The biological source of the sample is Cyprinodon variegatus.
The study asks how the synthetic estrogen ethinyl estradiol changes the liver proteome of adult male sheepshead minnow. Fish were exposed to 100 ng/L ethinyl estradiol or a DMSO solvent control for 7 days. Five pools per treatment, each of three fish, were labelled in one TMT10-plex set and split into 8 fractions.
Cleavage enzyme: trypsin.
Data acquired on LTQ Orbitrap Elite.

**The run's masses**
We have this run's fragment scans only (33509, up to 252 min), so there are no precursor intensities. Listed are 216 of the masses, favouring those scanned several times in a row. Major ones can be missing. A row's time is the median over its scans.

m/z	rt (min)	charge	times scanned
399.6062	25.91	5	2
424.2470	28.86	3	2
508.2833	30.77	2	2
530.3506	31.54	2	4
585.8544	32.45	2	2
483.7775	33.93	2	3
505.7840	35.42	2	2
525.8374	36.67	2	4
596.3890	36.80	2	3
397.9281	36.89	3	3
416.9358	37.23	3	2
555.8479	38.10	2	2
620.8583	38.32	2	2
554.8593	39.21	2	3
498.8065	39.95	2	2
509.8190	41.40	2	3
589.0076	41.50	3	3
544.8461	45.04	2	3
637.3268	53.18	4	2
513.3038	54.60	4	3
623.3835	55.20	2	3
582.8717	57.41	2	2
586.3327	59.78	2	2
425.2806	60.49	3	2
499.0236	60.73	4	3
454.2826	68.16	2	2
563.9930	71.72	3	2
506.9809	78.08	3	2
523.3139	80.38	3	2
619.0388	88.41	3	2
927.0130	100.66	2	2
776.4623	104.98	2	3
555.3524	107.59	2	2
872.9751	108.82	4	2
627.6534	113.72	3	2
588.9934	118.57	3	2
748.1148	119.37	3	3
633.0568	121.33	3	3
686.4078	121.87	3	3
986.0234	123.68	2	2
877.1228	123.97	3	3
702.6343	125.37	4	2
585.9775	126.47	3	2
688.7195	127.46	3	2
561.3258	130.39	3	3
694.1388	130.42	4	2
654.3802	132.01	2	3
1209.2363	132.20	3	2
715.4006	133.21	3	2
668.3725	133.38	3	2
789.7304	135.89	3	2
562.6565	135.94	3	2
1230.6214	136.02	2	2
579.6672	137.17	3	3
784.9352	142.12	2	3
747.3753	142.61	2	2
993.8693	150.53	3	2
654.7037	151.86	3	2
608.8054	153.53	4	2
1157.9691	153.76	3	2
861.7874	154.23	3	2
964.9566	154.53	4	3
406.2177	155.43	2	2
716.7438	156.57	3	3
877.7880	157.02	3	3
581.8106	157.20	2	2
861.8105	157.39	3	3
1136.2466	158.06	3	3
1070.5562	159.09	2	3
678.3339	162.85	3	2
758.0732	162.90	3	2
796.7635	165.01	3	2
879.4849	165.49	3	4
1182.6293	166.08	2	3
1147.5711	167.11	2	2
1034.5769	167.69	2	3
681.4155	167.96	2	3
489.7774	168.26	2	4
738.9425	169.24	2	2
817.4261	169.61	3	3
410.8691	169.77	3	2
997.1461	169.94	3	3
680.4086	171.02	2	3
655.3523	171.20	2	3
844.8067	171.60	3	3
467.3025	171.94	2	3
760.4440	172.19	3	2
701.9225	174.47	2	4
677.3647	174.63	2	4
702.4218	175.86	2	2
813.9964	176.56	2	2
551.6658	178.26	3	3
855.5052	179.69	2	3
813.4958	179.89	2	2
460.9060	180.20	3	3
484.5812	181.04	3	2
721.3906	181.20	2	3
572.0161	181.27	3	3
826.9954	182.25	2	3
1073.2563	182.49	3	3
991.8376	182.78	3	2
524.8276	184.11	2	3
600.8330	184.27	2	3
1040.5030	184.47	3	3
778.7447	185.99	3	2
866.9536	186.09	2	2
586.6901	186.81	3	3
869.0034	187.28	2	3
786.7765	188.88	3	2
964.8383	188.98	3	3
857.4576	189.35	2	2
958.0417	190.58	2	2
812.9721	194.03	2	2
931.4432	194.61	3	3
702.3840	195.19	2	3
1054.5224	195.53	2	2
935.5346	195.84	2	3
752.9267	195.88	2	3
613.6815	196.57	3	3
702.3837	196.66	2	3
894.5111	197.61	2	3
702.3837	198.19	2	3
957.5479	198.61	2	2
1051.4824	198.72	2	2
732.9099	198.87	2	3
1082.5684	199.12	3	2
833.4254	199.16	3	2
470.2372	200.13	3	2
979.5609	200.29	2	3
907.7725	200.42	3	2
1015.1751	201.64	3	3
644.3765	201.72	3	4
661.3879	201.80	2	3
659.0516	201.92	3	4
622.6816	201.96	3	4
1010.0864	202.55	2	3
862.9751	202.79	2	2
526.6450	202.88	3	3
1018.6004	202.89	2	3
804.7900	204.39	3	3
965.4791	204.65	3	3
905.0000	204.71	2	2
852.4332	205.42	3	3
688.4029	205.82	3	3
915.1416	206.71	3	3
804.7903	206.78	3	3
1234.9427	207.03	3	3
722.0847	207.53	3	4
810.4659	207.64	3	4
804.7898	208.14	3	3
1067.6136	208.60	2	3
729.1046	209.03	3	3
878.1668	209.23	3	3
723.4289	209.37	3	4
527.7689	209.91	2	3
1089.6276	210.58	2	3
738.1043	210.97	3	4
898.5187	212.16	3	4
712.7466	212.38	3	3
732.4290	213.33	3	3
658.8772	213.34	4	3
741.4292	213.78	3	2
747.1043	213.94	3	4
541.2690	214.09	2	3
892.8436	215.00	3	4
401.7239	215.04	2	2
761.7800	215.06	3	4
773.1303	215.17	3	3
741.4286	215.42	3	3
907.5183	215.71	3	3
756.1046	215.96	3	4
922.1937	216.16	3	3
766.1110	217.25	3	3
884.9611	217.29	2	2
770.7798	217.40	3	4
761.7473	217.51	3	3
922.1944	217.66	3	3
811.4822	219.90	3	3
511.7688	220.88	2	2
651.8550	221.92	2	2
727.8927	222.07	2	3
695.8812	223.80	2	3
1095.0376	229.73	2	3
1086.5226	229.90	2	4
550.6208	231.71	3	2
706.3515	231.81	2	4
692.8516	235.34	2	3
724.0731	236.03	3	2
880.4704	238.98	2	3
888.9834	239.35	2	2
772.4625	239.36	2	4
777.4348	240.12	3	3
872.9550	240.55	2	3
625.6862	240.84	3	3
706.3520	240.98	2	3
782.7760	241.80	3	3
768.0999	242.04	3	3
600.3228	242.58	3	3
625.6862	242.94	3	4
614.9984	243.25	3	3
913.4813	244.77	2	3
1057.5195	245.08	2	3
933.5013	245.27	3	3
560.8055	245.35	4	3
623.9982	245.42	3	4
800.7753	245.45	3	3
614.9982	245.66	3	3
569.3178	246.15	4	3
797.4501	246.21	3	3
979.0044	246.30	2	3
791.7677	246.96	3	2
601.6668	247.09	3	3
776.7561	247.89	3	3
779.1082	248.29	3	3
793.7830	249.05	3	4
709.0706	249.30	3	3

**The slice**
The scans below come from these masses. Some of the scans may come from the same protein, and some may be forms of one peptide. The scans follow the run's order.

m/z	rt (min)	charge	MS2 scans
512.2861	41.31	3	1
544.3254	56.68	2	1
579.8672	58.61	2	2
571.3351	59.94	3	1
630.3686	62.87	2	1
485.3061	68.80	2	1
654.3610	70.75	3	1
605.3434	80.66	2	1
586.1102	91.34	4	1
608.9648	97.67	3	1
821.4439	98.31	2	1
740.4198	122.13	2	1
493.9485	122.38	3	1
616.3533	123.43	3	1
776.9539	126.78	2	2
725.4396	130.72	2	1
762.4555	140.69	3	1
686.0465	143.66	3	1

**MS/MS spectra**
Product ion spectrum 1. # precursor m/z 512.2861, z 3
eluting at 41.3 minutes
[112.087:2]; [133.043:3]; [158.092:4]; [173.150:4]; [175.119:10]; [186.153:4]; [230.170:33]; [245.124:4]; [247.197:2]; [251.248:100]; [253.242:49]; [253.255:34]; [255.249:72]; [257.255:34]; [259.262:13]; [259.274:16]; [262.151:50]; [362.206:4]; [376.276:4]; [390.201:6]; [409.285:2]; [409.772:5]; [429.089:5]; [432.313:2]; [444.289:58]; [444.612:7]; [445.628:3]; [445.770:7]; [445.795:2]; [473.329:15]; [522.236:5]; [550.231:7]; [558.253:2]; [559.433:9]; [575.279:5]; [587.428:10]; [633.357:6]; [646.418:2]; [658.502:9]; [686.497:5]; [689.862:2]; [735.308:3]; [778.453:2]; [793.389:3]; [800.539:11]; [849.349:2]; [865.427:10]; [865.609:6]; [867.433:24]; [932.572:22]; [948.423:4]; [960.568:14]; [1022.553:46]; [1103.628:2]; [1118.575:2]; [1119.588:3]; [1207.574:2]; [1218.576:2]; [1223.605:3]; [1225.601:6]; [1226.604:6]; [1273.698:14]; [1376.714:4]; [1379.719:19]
Peak assignments: 175.119 is y1; 262.151 is y2; 575.279 is y5; 735.308 is y6; 849.349 is y7; 948.423 is y8; 587.428 is b1; 686.497 is b2; 800.539 is b3; 960.568 is b4; 1273.698 is b7; 158.092 is y1-17; 245.124 is y2-17; 558.253 is y5-17; 559.433 is a1; 658.502 is a2; 932.572 is a4; 112.087 is imm(R-17); 133.043 is imm(C(cam)); 230.170 is cleaved tag
First choice: (tmt)-K(tmt)VNC(cam)PTDSR
How sure: 0.99

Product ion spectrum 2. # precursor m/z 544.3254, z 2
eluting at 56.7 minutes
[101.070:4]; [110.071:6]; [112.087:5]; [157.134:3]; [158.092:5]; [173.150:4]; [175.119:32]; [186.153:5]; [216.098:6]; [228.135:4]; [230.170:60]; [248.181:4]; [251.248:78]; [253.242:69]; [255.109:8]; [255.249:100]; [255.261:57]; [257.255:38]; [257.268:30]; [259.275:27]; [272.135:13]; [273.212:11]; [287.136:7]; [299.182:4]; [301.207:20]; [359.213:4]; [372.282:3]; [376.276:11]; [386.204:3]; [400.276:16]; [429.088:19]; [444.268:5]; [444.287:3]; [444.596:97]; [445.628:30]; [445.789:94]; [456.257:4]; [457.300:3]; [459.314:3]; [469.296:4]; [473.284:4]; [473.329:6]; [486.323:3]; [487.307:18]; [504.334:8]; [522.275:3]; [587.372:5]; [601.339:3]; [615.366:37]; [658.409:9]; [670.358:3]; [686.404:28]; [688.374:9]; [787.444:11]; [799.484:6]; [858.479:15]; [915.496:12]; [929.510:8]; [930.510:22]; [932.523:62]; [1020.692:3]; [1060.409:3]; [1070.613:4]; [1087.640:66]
Peak assignments: 175.119 is y1; 473.284 is y4; 601.339 is y5; 688.374 is y6; 787.444 is y7; 301.207 is b1; 400.276 is b2; 487.307 is b3; 615.366 is b4; 686.404 is b5; 799.484 is b6; 158.092 is y1-17; 272.135 is y2-17; 456.257 is y4-17; 670.358 is y6-18; 469.296 is b3-18; 273.212 is a1; 372.282 is a2; 459.314 is a3; 587.372 is a4; 658.409 is a5; 1087.640 is prec; 101.070 is imm(Q); 112.087 is imm(R-17); 230.170 is cleaved tag
First choice: (tmt)-AVSQALNR
How sure: 0.99

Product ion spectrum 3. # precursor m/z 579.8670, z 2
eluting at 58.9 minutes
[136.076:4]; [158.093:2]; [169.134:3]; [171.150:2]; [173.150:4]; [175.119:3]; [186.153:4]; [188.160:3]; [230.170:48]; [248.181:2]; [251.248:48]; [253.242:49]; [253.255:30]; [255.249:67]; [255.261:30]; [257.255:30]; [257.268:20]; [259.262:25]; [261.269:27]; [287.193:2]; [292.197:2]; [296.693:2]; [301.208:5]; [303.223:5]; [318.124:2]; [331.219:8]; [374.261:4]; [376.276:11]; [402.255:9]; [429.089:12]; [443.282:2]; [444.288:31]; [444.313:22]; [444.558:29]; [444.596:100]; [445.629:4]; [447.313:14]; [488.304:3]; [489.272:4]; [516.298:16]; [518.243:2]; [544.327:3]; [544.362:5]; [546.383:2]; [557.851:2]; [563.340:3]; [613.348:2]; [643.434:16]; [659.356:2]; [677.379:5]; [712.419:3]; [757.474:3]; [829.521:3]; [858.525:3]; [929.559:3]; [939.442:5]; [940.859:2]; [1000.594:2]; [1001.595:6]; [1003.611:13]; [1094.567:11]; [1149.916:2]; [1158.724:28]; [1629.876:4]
Peak assignments: 376.276 is y1; 447.313 is y2; 546.383 is y3; 643.434 is y4; 757.474 is y5; 331.219 is b1; 402.255 is b2; 516.298 is b3; 613.348 is b4; 712.419 is b5; 303.223 is a1; 374.261 is a2; 488.304 is a3; 1158.724 is prec; 230.170 is cleaved tag
First choice: (tmt)-TANPVAK(tmt)
How sure: 0.90

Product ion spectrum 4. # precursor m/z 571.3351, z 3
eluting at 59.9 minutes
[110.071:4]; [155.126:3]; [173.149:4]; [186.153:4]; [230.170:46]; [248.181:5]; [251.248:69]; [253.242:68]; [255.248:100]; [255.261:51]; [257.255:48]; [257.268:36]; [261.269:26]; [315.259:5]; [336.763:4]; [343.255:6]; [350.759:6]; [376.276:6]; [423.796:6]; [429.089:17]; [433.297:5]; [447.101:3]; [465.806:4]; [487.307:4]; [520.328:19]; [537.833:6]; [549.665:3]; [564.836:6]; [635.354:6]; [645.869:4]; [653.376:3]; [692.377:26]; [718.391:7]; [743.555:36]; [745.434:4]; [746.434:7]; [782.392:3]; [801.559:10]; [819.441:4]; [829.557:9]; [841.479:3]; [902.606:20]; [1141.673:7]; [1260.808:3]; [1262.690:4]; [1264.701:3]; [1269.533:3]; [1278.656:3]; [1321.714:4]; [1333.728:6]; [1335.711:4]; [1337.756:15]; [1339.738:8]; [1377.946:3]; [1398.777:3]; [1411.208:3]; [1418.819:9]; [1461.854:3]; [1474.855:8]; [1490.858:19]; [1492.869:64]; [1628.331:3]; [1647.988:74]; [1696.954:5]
Peak assignments: 376.276 is y1; 433.297 is y2; 520.328 is y3; 635.354 is y4; 782.392 is y5; 343.255 is b1; 350.759 is b2(2+); 829.557 is b3; 465.806 is b4(2+); 718.391 is y5-64; 819.441 is y6-64; 315.259 is a1; 801.559 is a3; 230.170 is cleaved tag
First choice: (tmt)-LK(tmt)ETM(ox)DSGK(tmt)
How sure: 0.90

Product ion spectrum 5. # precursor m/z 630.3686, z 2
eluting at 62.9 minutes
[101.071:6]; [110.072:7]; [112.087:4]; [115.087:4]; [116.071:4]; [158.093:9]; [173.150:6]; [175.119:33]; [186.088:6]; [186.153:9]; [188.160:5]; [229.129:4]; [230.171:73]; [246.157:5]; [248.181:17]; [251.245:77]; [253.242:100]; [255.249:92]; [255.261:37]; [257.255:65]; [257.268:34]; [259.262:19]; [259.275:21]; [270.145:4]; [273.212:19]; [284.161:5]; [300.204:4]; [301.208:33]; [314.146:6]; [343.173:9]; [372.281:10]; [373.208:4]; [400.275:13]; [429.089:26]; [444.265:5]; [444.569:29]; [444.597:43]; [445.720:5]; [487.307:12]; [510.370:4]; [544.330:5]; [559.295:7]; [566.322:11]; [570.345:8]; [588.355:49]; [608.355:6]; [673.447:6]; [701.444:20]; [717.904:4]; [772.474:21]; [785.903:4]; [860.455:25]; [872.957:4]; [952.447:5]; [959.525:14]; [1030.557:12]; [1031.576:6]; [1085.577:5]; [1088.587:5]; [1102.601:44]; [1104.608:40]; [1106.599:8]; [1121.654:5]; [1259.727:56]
Peak assignments: 175.119 is y1; 246.157 is y2; 559.295 is y5; 860.455 is y8; 959.525 is y9; 301.208 is b1; 400.275 is b2; 487.307 is b3; 588.355 is b4; 701.444 is b5; 772.474 is b6; 158.093 is y1-17; 229.129 is y2-17; 343.173 is y3-17; 570.345 is b4-18; 273.212 is a1; 372.281 is a2; 673.447 is a5; 1259.727 is prec; 314.146 is internal-AQN; 373.208 is internal-STIA; 101.071 is imm(Q); 112.087 is imm(R-17); 230.171 is cleaved tag
First choice: (tmt)-AVSTIAQNAR
How sure: 0.99

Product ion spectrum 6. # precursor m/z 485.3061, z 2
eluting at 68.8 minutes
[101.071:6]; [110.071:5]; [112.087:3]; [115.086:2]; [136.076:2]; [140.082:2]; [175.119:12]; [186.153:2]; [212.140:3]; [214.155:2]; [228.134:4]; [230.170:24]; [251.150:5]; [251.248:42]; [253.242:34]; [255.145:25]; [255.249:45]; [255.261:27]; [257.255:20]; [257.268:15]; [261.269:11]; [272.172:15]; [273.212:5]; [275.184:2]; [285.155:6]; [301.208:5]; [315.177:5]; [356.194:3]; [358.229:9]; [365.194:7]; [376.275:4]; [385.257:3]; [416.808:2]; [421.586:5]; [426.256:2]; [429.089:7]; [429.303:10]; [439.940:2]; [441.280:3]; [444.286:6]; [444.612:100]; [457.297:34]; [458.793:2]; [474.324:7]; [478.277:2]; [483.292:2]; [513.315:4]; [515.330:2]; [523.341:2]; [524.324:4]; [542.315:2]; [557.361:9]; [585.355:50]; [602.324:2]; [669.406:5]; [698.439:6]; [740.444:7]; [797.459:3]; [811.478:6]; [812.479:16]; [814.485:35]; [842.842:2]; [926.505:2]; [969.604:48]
Peak assignments: 175.119 is y1; 272.172 is y2; 385.257 is y3; 513.315 is y4; 669.406 is y6; 301.208 is b1; 358.229 is b2; 457.297 is b3; 585.355 is b4; 698.439 is b5; 255.145 is y2-17; 273.212 is a1; 429.303 is a3; 557.361 is a4; 969.604 is prec; 285.155 is internal-GVQ; 101.071 is imm(Q); 112.087 is imm(R-17); 230.170 is cleaved tag
First choice: (tmt)-AGVQIPR
How sure: 0.85

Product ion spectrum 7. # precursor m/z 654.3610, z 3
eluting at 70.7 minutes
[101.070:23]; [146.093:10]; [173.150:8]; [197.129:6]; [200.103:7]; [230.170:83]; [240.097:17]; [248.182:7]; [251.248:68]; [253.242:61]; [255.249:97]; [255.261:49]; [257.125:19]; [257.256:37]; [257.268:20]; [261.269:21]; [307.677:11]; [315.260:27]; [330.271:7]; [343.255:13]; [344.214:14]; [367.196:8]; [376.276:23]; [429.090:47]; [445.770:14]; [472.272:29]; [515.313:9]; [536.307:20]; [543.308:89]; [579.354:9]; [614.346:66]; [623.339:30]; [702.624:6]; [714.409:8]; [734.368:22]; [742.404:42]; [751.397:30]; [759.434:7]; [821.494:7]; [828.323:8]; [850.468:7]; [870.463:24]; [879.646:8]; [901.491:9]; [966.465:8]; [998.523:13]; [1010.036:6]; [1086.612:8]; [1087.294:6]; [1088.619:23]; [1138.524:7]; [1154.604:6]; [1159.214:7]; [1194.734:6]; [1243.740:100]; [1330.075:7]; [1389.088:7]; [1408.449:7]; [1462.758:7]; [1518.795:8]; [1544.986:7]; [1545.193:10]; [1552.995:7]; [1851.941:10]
Peak assignments: 376.276 is y1; 536.307 is y2; 623.339 is y3; 751.397 is y4; 850.468 is y5; 344.214 is b1; 472.272 is b2; 543.308 is b3; 614.346 is b4; 742.404 is b5; 870.463 is b6; 998.523 is b7; 734.368 is y4-17; 367.196 is y4-18(2+); 515.313 is a3; 714.409 is a5; 101.070 is imm(Q); 230.170 is cleaved tag
First choice: (tmt)-NQAAQQQLVQSC(cam)K(tmt)
How sure: 0.99

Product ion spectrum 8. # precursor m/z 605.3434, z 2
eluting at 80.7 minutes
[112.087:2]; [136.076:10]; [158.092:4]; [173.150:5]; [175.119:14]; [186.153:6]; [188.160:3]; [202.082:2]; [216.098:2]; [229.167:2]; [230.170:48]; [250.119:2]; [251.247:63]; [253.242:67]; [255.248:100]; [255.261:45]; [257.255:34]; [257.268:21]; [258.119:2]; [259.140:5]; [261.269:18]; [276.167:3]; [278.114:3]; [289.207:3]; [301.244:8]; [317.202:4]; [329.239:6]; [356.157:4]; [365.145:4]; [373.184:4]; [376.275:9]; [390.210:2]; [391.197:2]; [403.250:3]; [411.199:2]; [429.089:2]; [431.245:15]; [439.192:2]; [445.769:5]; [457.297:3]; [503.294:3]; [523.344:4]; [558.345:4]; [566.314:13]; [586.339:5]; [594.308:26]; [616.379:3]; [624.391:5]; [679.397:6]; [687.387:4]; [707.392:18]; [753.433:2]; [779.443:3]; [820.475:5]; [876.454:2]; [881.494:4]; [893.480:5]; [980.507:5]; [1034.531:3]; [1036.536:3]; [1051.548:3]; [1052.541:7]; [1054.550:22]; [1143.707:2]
Peak assignments: 175.119 is y1; 276.167 is y2; 390.210 is y3; 503.294 is y4; 616.379 is y5; 779.443 is y6; 893.480 is y7; 317.202 is b1; 431.245 is b2; 594.308 is b3; 707.392 is b4; 820.475 is b5; 158.092 is y1-17; 259.140 is y2-17; 373.184 is y3-17; 876.454 is y7-17; 289.207 is a1; 403.250 is a2; 566.314 is a3; 679.397 is a4; 391.197 is internal-NYL; 112.087 is imm(R-17); 136.076 is imm(Y); 230.170 is cleaved tag
First choice: (tmt)-SNYLLNTR
How sure: 0.99

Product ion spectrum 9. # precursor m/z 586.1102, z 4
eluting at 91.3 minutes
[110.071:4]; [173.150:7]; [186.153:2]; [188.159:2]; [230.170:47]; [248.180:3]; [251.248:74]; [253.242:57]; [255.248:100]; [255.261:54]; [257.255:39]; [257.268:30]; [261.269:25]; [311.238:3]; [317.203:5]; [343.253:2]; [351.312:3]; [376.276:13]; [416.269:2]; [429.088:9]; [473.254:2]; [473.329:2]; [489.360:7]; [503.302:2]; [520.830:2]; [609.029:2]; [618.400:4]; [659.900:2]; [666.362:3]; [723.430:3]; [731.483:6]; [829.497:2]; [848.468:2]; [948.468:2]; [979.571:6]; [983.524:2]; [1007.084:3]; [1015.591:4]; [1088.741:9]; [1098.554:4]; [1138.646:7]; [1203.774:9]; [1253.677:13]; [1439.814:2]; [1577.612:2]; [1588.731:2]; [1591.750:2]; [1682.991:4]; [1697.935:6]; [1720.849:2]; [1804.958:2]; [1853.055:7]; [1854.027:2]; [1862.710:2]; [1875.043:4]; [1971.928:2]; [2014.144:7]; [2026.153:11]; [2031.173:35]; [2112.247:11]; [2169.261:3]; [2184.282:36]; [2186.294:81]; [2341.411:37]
Peak assignments: 376.276 is y1; 489.360 is y2; 618.400 is y3; 731.483 is y4; 1088.741 is y5; 1203.774 is y6; 659.900 is y7(2+); 317.203 is b1; 416.269 is b2; 503.302 is b3; 666.362 is b4; 1138.646 is b6; 1253.677 is b7; 1853.055 is b10; 2341.411 is prec; 230.170 is cleaved tag
First choice: (tmt)-SVSYK(tmt)DDK(tmt)LEIK(tmt)
How sure: 0.90

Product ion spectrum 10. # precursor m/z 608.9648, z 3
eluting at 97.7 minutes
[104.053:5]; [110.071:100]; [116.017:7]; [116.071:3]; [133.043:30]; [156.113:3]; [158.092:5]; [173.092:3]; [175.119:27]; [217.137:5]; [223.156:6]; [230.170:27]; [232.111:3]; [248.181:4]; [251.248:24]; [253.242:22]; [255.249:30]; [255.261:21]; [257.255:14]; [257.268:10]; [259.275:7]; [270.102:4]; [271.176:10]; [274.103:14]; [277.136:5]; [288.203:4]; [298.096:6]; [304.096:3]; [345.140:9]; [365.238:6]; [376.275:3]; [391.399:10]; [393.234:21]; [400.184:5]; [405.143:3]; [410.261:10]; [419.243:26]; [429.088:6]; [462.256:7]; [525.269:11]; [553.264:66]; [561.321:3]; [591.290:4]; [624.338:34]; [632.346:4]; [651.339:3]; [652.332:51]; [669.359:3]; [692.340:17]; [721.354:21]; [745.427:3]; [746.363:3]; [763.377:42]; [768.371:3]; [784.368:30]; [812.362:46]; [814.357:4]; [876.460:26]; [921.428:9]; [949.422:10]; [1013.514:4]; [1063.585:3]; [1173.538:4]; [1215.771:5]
Peak assignments: 175.119 is y1; 288.203 is y2; 419.243 is y3; 591.290 is y5; 692.340 is y6; 763.377 is y7; 876.460 is y8; 1013.514 is y9; 393.234 is b1; 553.264 is b2; 652.332 is b3; 812.362 is b4; 949.422 is b5; 158.092 is y1-17; 271.176 is y2-17; 365.238 is a1; 525.269 is a2; 624.338 is a3; 784.368 is a4; 921.428 is a5; 173.092 is internal-AT; 270.102 is internal-C(cam)H-28; 274.103 is internal-TGD; 298.096 is internal-C(cam)H; 304.096 is internal-GDM; 345.140 is internal-ATGD; 405.143 is internal-TGDM; 104.053 is imm(M); 110.071 is imm(H); 133.043 is imm(C(cam)); 230.170 is cleaved tag
First choice: (tmt)-YC(cam)VC(cam)HLATGDMLR
How sure: 0.99

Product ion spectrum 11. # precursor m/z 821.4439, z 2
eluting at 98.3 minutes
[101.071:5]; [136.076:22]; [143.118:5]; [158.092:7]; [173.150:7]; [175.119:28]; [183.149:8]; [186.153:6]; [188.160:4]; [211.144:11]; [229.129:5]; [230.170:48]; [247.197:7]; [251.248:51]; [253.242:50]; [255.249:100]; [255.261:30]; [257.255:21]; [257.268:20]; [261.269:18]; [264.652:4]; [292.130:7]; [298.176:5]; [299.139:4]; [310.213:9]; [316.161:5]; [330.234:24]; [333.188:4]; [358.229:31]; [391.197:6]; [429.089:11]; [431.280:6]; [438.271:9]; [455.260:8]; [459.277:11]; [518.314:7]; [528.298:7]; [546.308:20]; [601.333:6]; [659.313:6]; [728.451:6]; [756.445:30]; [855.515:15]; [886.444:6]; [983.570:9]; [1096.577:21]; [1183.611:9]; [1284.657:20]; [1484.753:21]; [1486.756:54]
Peak assignments: 175.119 is y1; 333.188 is y3; 659.313 is y5; 886.444 is y7; 1096.577 is y9; 1183.611 is y10; 1284.657 is y11; 358.229 is b1; 459.277 is b2; 546.308 is b3; 756.445 is b5; 855.515 is b6; 983.570 is b7; 158.092 is y1-17; 229.129 is y2-17; 316.161 is y3-17; 528.298 is b3-18; 330.234 is a1; 431.280 is a2; 518.314 is a3; 728.451 is a5; 298.176 is internal-SPL; 310.213 is internal-PLV; 391.197 is internal-VQY; 438.271 is internal-PLVQ; 601.333 is internal-PLVQY; 101.071 is imm(Q); 136.076 is imm(Y); 230.170 is cleaved tag
First choice: (tmt)-QTSPLVQYYSAR
How sure: 0.99

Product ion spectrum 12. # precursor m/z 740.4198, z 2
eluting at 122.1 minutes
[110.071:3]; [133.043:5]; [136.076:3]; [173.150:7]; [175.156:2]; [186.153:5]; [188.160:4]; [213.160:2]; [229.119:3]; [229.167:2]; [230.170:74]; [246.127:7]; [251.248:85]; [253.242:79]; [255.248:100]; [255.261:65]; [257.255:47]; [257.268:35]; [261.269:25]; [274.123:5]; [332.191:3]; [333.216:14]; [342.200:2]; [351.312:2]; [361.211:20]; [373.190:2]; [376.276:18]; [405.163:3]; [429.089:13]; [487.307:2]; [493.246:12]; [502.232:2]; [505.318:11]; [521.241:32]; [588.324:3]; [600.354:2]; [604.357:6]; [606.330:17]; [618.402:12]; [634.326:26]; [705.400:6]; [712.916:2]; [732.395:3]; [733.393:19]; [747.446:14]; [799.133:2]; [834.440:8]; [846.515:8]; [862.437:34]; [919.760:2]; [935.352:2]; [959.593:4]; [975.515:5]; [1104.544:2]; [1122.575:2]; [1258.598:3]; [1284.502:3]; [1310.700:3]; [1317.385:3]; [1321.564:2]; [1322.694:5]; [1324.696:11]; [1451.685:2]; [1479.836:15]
Peak assignments: 376.276 is y1; 505.318 is y2; 618.402 is y3; 747.446 is y4; 846.515 is y5; 959.593 is y6; 361.211 is b1; 521.241 is b2; 634.326 is b3; 733.393 is b4; 862.437 is b5; 975.515 is b6; 487.307 is y2-18; 333.216 is a1; 493.246 is a2; 606.330 is a3; 705.400 is a4; 834.440 is a5; 1479.836 is prec; 342.200 is internal-LVE; 373.190 is internal-C(cam)LV; 502.232 is internal-C(cam)LVE; 133.043 is imm(C(cam)); 230.170 is cleaved tag
First choice: (tmt)-MC(cam)LVEIEK(tmt)
How sure: 0.99

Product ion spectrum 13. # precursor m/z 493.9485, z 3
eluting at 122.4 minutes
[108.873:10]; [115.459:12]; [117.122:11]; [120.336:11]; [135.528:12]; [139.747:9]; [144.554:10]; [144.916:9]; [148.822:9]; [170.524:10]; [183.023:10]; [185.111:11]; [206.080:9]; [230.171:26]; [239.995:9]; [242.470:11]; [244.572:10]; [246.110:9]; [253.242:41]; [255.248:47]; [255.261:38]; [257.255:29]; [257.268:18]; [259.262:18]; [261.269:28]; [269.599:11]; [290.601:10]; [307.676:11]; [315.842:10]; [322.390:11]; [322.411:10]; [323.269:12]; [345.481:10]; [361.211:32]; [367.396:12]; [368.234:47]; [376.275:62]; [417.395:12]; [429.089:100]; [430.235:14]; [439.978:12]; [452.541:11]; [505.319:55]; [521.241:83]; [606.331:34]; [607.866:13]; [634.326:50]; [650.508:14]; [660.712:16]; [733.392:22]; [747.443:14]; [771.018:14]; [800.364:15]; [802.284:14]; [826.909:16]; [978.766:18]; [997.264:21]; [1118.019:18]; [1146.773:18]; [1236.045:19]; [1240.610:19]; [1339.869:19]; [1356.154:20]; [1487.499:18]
Same neutral mass as scan 12, at another charge and at about the same time. The peaks in common include that scan's b1, b2, b3, b4, y1, y2 and y4.
Peak assignments: 376.275 is y1; 505.319 is y2; 747.443 is y4; 361.211 is b1; 521.241 is b2; 634.326 is b3; 733.392 is b4; 606.331 is a3; 230.171 is cleaved tag
First choice: (tmt)-MC(cam)LVEIEK(tmt)
How sure: 0.99

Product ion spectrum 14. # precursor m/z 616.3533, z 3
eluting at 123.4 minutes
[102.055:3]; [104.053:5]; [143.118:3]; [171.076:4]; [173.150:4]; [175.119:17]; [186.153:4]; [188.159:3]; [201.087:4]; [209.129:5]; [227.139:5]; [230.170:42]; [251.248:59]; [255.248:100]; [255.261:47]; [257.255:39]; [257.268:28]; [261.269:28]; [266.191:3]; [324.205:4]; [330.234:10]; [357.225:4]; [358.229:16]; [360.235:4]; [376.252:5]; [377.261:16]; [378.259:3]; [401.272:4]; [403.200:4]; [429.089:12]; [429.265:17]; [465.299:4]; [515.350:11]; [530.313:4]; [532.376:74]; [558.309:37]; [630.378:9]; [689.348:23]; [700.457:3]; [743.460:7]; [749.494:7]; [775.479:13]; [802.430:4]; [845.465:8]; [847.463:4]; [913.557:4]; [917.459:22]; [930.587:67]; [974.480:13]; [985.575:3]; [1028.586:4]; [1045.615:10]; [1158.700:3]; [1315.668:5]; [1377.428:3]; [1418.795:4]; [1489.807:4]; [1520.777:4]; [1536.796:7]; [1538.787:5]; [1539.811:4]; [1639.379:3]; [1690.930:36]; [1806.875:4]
Peak assignments: 175.119 is y1; 532.376 is y2; 324.205 is y3(2+); 930.587 is y6; 1045.615 is y7; 1158.700 is y8; 1418.795 is y10; 1489.807 is y11; 358.229 is b1; 429.265 is b2; 558.309 is b3; 689.348 is b4; 802.430 is b5; 917.459 is b6; 974.480 is b7; 1315.668 is b10; 515.350 is y2-17; 630.378 is y3-17; 743.460 is y4-17; 913.557 is y6-17; 1028.586 is y7-17; 330.234 is a1; 401.272 is a2; 530.313 is a3; 201.087 is internal-AE; 102.055 is imm(E); 104.053 is imm(M); 230.170 is cleaved tag
First choice: (tmt)-QAEMLDGLLDK(tmt)R
How sure: 0.99

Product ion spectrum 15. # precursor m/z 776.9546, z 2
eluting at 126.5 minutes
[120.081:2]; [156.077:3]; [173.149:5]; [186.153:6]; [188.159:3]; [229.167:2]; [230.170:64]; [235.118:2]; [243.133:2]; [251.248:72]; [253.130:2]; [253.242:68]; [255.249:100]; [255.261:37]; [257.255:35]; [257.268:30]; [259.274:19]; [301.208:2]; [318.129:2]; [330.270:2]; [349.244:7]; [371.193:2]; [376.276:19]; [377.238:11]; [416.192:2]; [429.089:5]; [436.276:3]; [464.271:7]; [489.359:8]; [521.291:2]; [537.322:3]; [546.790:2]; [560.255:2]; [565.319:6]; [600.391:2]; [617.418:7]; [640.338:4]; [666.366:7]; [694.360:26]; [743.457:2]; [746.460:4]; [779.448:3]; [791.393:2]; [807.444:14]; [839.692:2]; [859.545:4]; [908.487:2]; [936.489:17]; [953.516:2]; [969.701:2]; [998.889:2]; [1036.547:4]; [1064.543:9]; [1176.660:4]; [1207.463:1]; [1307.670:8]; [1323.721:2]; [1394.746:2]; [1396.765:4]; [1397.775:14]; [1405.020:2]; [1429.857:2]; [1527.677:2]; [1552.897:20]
Peak assignments: 376.276 is y1; 489.359 is y2; 617.418 is y3; 746.460 is y4; 859.545 is y5; 1176.660 is y8; 377.238 is b1; 464.271 is b2; 565.319 is b3; 694.360 is b4; 807.444 is b5; 936.489 is b6; 1064.543 is b7; 600.391 is y3-17; 349.244 is a1; 436.276 is a2; 537.322 is a3; 666.366 is a4; 779.448 is a5; 908.487 is a6; 1036.547 is a7; 1552.897 is prec; 318.129 is internal-STE; 371.193 is internal-LEQ; 120.081 is imm(F); 230.170 is cleaved tag
First choice: (tmt)-FSTELEQLK(tmt)
How sure: 0.99

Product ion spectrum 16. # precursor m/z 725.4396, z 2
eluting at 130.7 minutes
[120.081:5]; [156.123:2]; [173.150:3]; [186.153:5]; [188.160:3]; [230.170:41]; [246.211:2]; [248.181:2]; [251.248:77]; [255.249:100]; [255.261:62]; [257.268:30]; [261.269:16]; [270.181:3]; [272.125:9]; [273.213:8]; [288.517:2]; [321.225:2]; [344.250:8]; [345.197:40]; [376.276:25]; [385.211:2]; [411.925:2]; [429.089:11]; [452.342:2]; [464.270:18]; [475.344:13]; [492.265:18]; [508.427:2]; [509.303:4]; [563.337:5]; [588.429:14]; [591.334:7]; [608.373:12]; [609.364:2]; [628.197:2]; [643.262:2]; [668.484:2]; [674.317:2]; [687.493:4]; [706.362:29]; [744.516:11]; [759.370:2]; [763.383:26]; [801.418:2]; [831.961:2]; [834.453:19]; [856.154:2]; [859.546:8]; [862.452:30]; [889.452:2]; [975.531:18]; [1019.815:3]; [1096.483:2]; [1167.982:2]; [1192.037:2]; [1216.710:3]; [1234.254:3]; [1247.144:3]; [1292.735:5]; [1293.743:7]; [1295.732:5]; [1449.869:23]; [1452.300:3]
Peak assignments: 376.276 is y1; 475.344 is y2; 588.429 is y3; 687.493 is y4; 344.250 is y4(2+); 744.516 is y5; 859.546 is y6; 345.197 is b1; 492.265 is b2; 591.334 is b3; 706.362 is b4; 763.383 is b5; 862.452 is b6; 975.531 is b7; 464.270 is a2; 563.337 is a3; 834.453 is a6; 1449.869 is prec; 270.181 is internal-GVL; 272.125 is internal-VDG; 385.211 is internal-DGVL; 120.081 is imm(F); 230.170 is cleaved tag
First choice: (tmt)-DFVDGVLVK(tmt)
How sure: 0.99

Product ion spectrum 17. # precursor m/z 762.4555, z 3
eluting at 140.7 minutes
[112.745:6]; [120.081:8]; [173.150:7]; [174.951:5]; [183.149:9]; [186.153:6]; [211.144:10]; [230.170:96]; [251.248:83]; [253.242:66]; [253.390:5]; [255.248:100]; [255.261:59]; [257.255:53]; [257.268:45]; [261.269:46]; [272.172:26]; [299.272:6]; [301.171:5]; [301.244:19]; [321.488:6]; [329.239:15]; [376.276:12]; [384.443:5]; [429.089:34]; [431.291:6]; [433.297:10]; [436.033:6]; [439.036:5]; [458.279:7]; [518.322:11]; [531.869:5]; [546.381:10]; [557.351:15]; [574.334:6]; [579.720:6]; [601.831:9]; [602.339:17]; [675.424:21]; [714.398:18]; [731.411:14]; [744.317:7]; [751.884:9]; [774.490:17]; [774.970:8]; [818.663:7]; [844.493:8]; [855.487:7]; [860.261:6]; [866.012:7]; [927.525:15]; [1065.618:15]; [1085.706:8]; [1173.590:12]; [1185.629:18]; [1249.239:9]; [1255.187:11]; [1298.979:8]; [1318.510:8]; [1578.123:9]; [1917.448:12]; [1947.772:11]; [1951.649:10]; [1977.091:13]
Peak assignments: 376.276 is y1; 433.297 is y2; 546.381 is y3; 675.424 is y4; 774.490 is y5; 329.239 is b1; 557.351 is b3; 731.411 is b5; 844.493 is b6; 601.831 is b9(2+); 1185.629 is b9-17; 301.244 is a1; 230.170 is cleaved tag
First choice: (tmt)-VIDSSLSRDPLVVELGK(tmt)
How sure: 0.90

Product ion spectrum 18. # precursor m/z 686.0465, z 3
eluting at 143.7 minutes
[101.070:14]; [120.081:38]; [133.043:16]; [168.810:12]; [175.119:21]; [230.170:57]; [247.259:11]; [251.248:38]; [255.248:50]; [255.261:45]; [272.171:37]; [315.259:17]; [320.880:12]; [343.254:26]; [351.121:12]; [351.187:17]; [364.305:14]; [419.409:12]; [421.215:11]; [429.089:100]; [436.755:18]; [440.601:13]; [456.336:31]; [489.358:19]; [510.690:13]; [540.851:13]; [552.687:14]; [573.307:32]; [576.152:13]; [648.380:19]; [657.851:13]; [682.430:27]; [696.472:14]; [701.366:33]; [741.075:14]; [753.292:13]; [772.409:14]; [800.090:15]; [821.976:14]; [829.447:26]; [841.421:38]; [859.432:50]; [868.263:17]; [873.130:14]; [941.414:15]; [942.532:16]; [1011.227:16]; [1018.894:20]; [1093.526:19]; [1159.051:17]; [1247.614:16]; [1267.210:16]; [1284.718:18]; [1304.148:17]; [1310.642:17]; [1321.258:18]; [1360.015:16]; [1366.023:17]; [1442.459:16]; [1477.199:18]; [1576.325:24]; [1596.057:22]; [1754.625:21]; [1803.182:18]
Peak assignments: 175.119 is y1; 272.171 is y2; 829.447 is y7; 942.532 is y8; 1284.718 is y12; 573.307 is b3; 701.366 is b4; 772.409 is b5; 859.432 is b6; 841.421 is b6-18; 101.070 is imm(Q); 230.170 is cleaved tag
First choice: (tmt)-EVDQASLAAISQQLTPR
How sure: 0.99

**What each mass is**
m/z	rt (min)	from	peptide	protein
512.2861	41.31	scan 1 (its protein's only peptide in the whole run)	(tmt)-K(tmt)VNC(cam)PTDSR	Carboxylic ester hydrolase (A0A3Q2D7P8) (rests on one peptide)
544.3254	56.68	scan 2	(tmt)-AVSQALNR	Talin 1 (A0A3Q2DFV7)
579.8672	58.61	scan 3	(tmt)-TANPVAK(tmt)	Talin 1 (A0A3Q2DFV7)
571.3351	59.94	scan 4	(tmt)-LK(tmt)ETM(ox)DSGK(tmt)	AK2
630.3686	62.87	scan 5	(tmt)-AVSTIAQNAR	NADH-ubiquinone oxidoreductase 75 kDa subunit, mitochondrial (A0A3Q2FNI3)
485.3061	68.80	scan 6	(tmt)-AGVQIPR	NADH-ubiquinone oxidoreductase 75 kDa subunit, mitochondrial (A0A3Q2FNI3)
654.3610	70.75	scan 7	(tmt)-NQAAQQQLVQSC(cam)K(tmt)	Talin 1 (A0A3Q2DFV7)
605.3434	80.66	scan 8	(tmt)-SNYLLNTR	NADH-ubiquinone oxidoreductase 75 kDa subunit, mitochondrial (A0A3Q2FNI3)
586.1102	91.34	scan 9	(tmt)-SVSYK(tmt)DDK(tmt)LEIK(tmt)	Apoptosis-inducing factor 1, mitochondrial (A0A3Q2GLN5)
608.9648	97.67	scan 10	(tmt)-YC(cam)VC(cam)HLATGDMLR	AK2
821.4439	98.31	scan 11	(tmt)-QTSPLVQYYSAR	AK2
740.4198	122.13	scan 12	(tmt)-MC(cam)LVEIEK(tmt)	NADH-ubiquinone oxidoreductase 75 kDa subunit, mitochondrial (A0A3Q2FNI3)
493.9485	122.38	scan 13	(tmt)-MC(cam)LVEIEK(tmt)	NADH-ubiquinone oxidoreductase 75 kDa subunit, mitochondrial (A0A3Q2FNI3)
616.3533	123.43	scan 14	(tmt)-QAEMLDGLLDK(tmt)R	AK2
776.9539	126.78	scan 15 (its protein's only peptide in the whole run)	(tmt)-FSTELEQLK(tmt)	Solute carrier family 2 member 2 (A0A3Q2D7L1) (rests on one peptide)
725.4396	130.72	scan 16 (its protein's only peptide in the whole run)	(tmt)-DFVDGVLVK(tmt)	Target of myb1 like 2 membrane trafficking protein (A0A3Q2DHW0) (rests on one peptide)
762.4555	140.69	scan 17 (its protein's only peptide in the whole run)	(tmt)-VIDSSLSRDPLVVELGK(tmt)	peptidylprolyl isomerase (A0A3Q2C6Y7) (rests on one peptide)
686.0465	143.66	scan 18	(tmt)-EVDQASLAAISQQLTPR	Talin 1 (A0A3Q2DFV7)

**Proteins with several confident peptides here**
- Scans 2, 3, 7 and 18: 4 peptides of Talin 1 (A0A3Q2DFV7). These scans cover residues 869-881, 1115-1122, 1440-1446 and 1598-1614 of its 2232 residues.
- Scans 4, 10, 11 and 14: 4 peptides of Adenylate kinase 2, mitochondrial (AK2, A0A3Q2DCP3). These scans cover residues 41-53, 66-74, 109-120 and 195-206 of its 243 residues.
- Scans 5, 6, 8, 12 and 13: 4 peptides of NADH-ubiquinone oxidoreductase 75 kDa subunit, mitochondrial (A0A3Q2FNI3). These scans cover residues 60-66, 81-88, 387-394 and 496-505 of its 731 residues.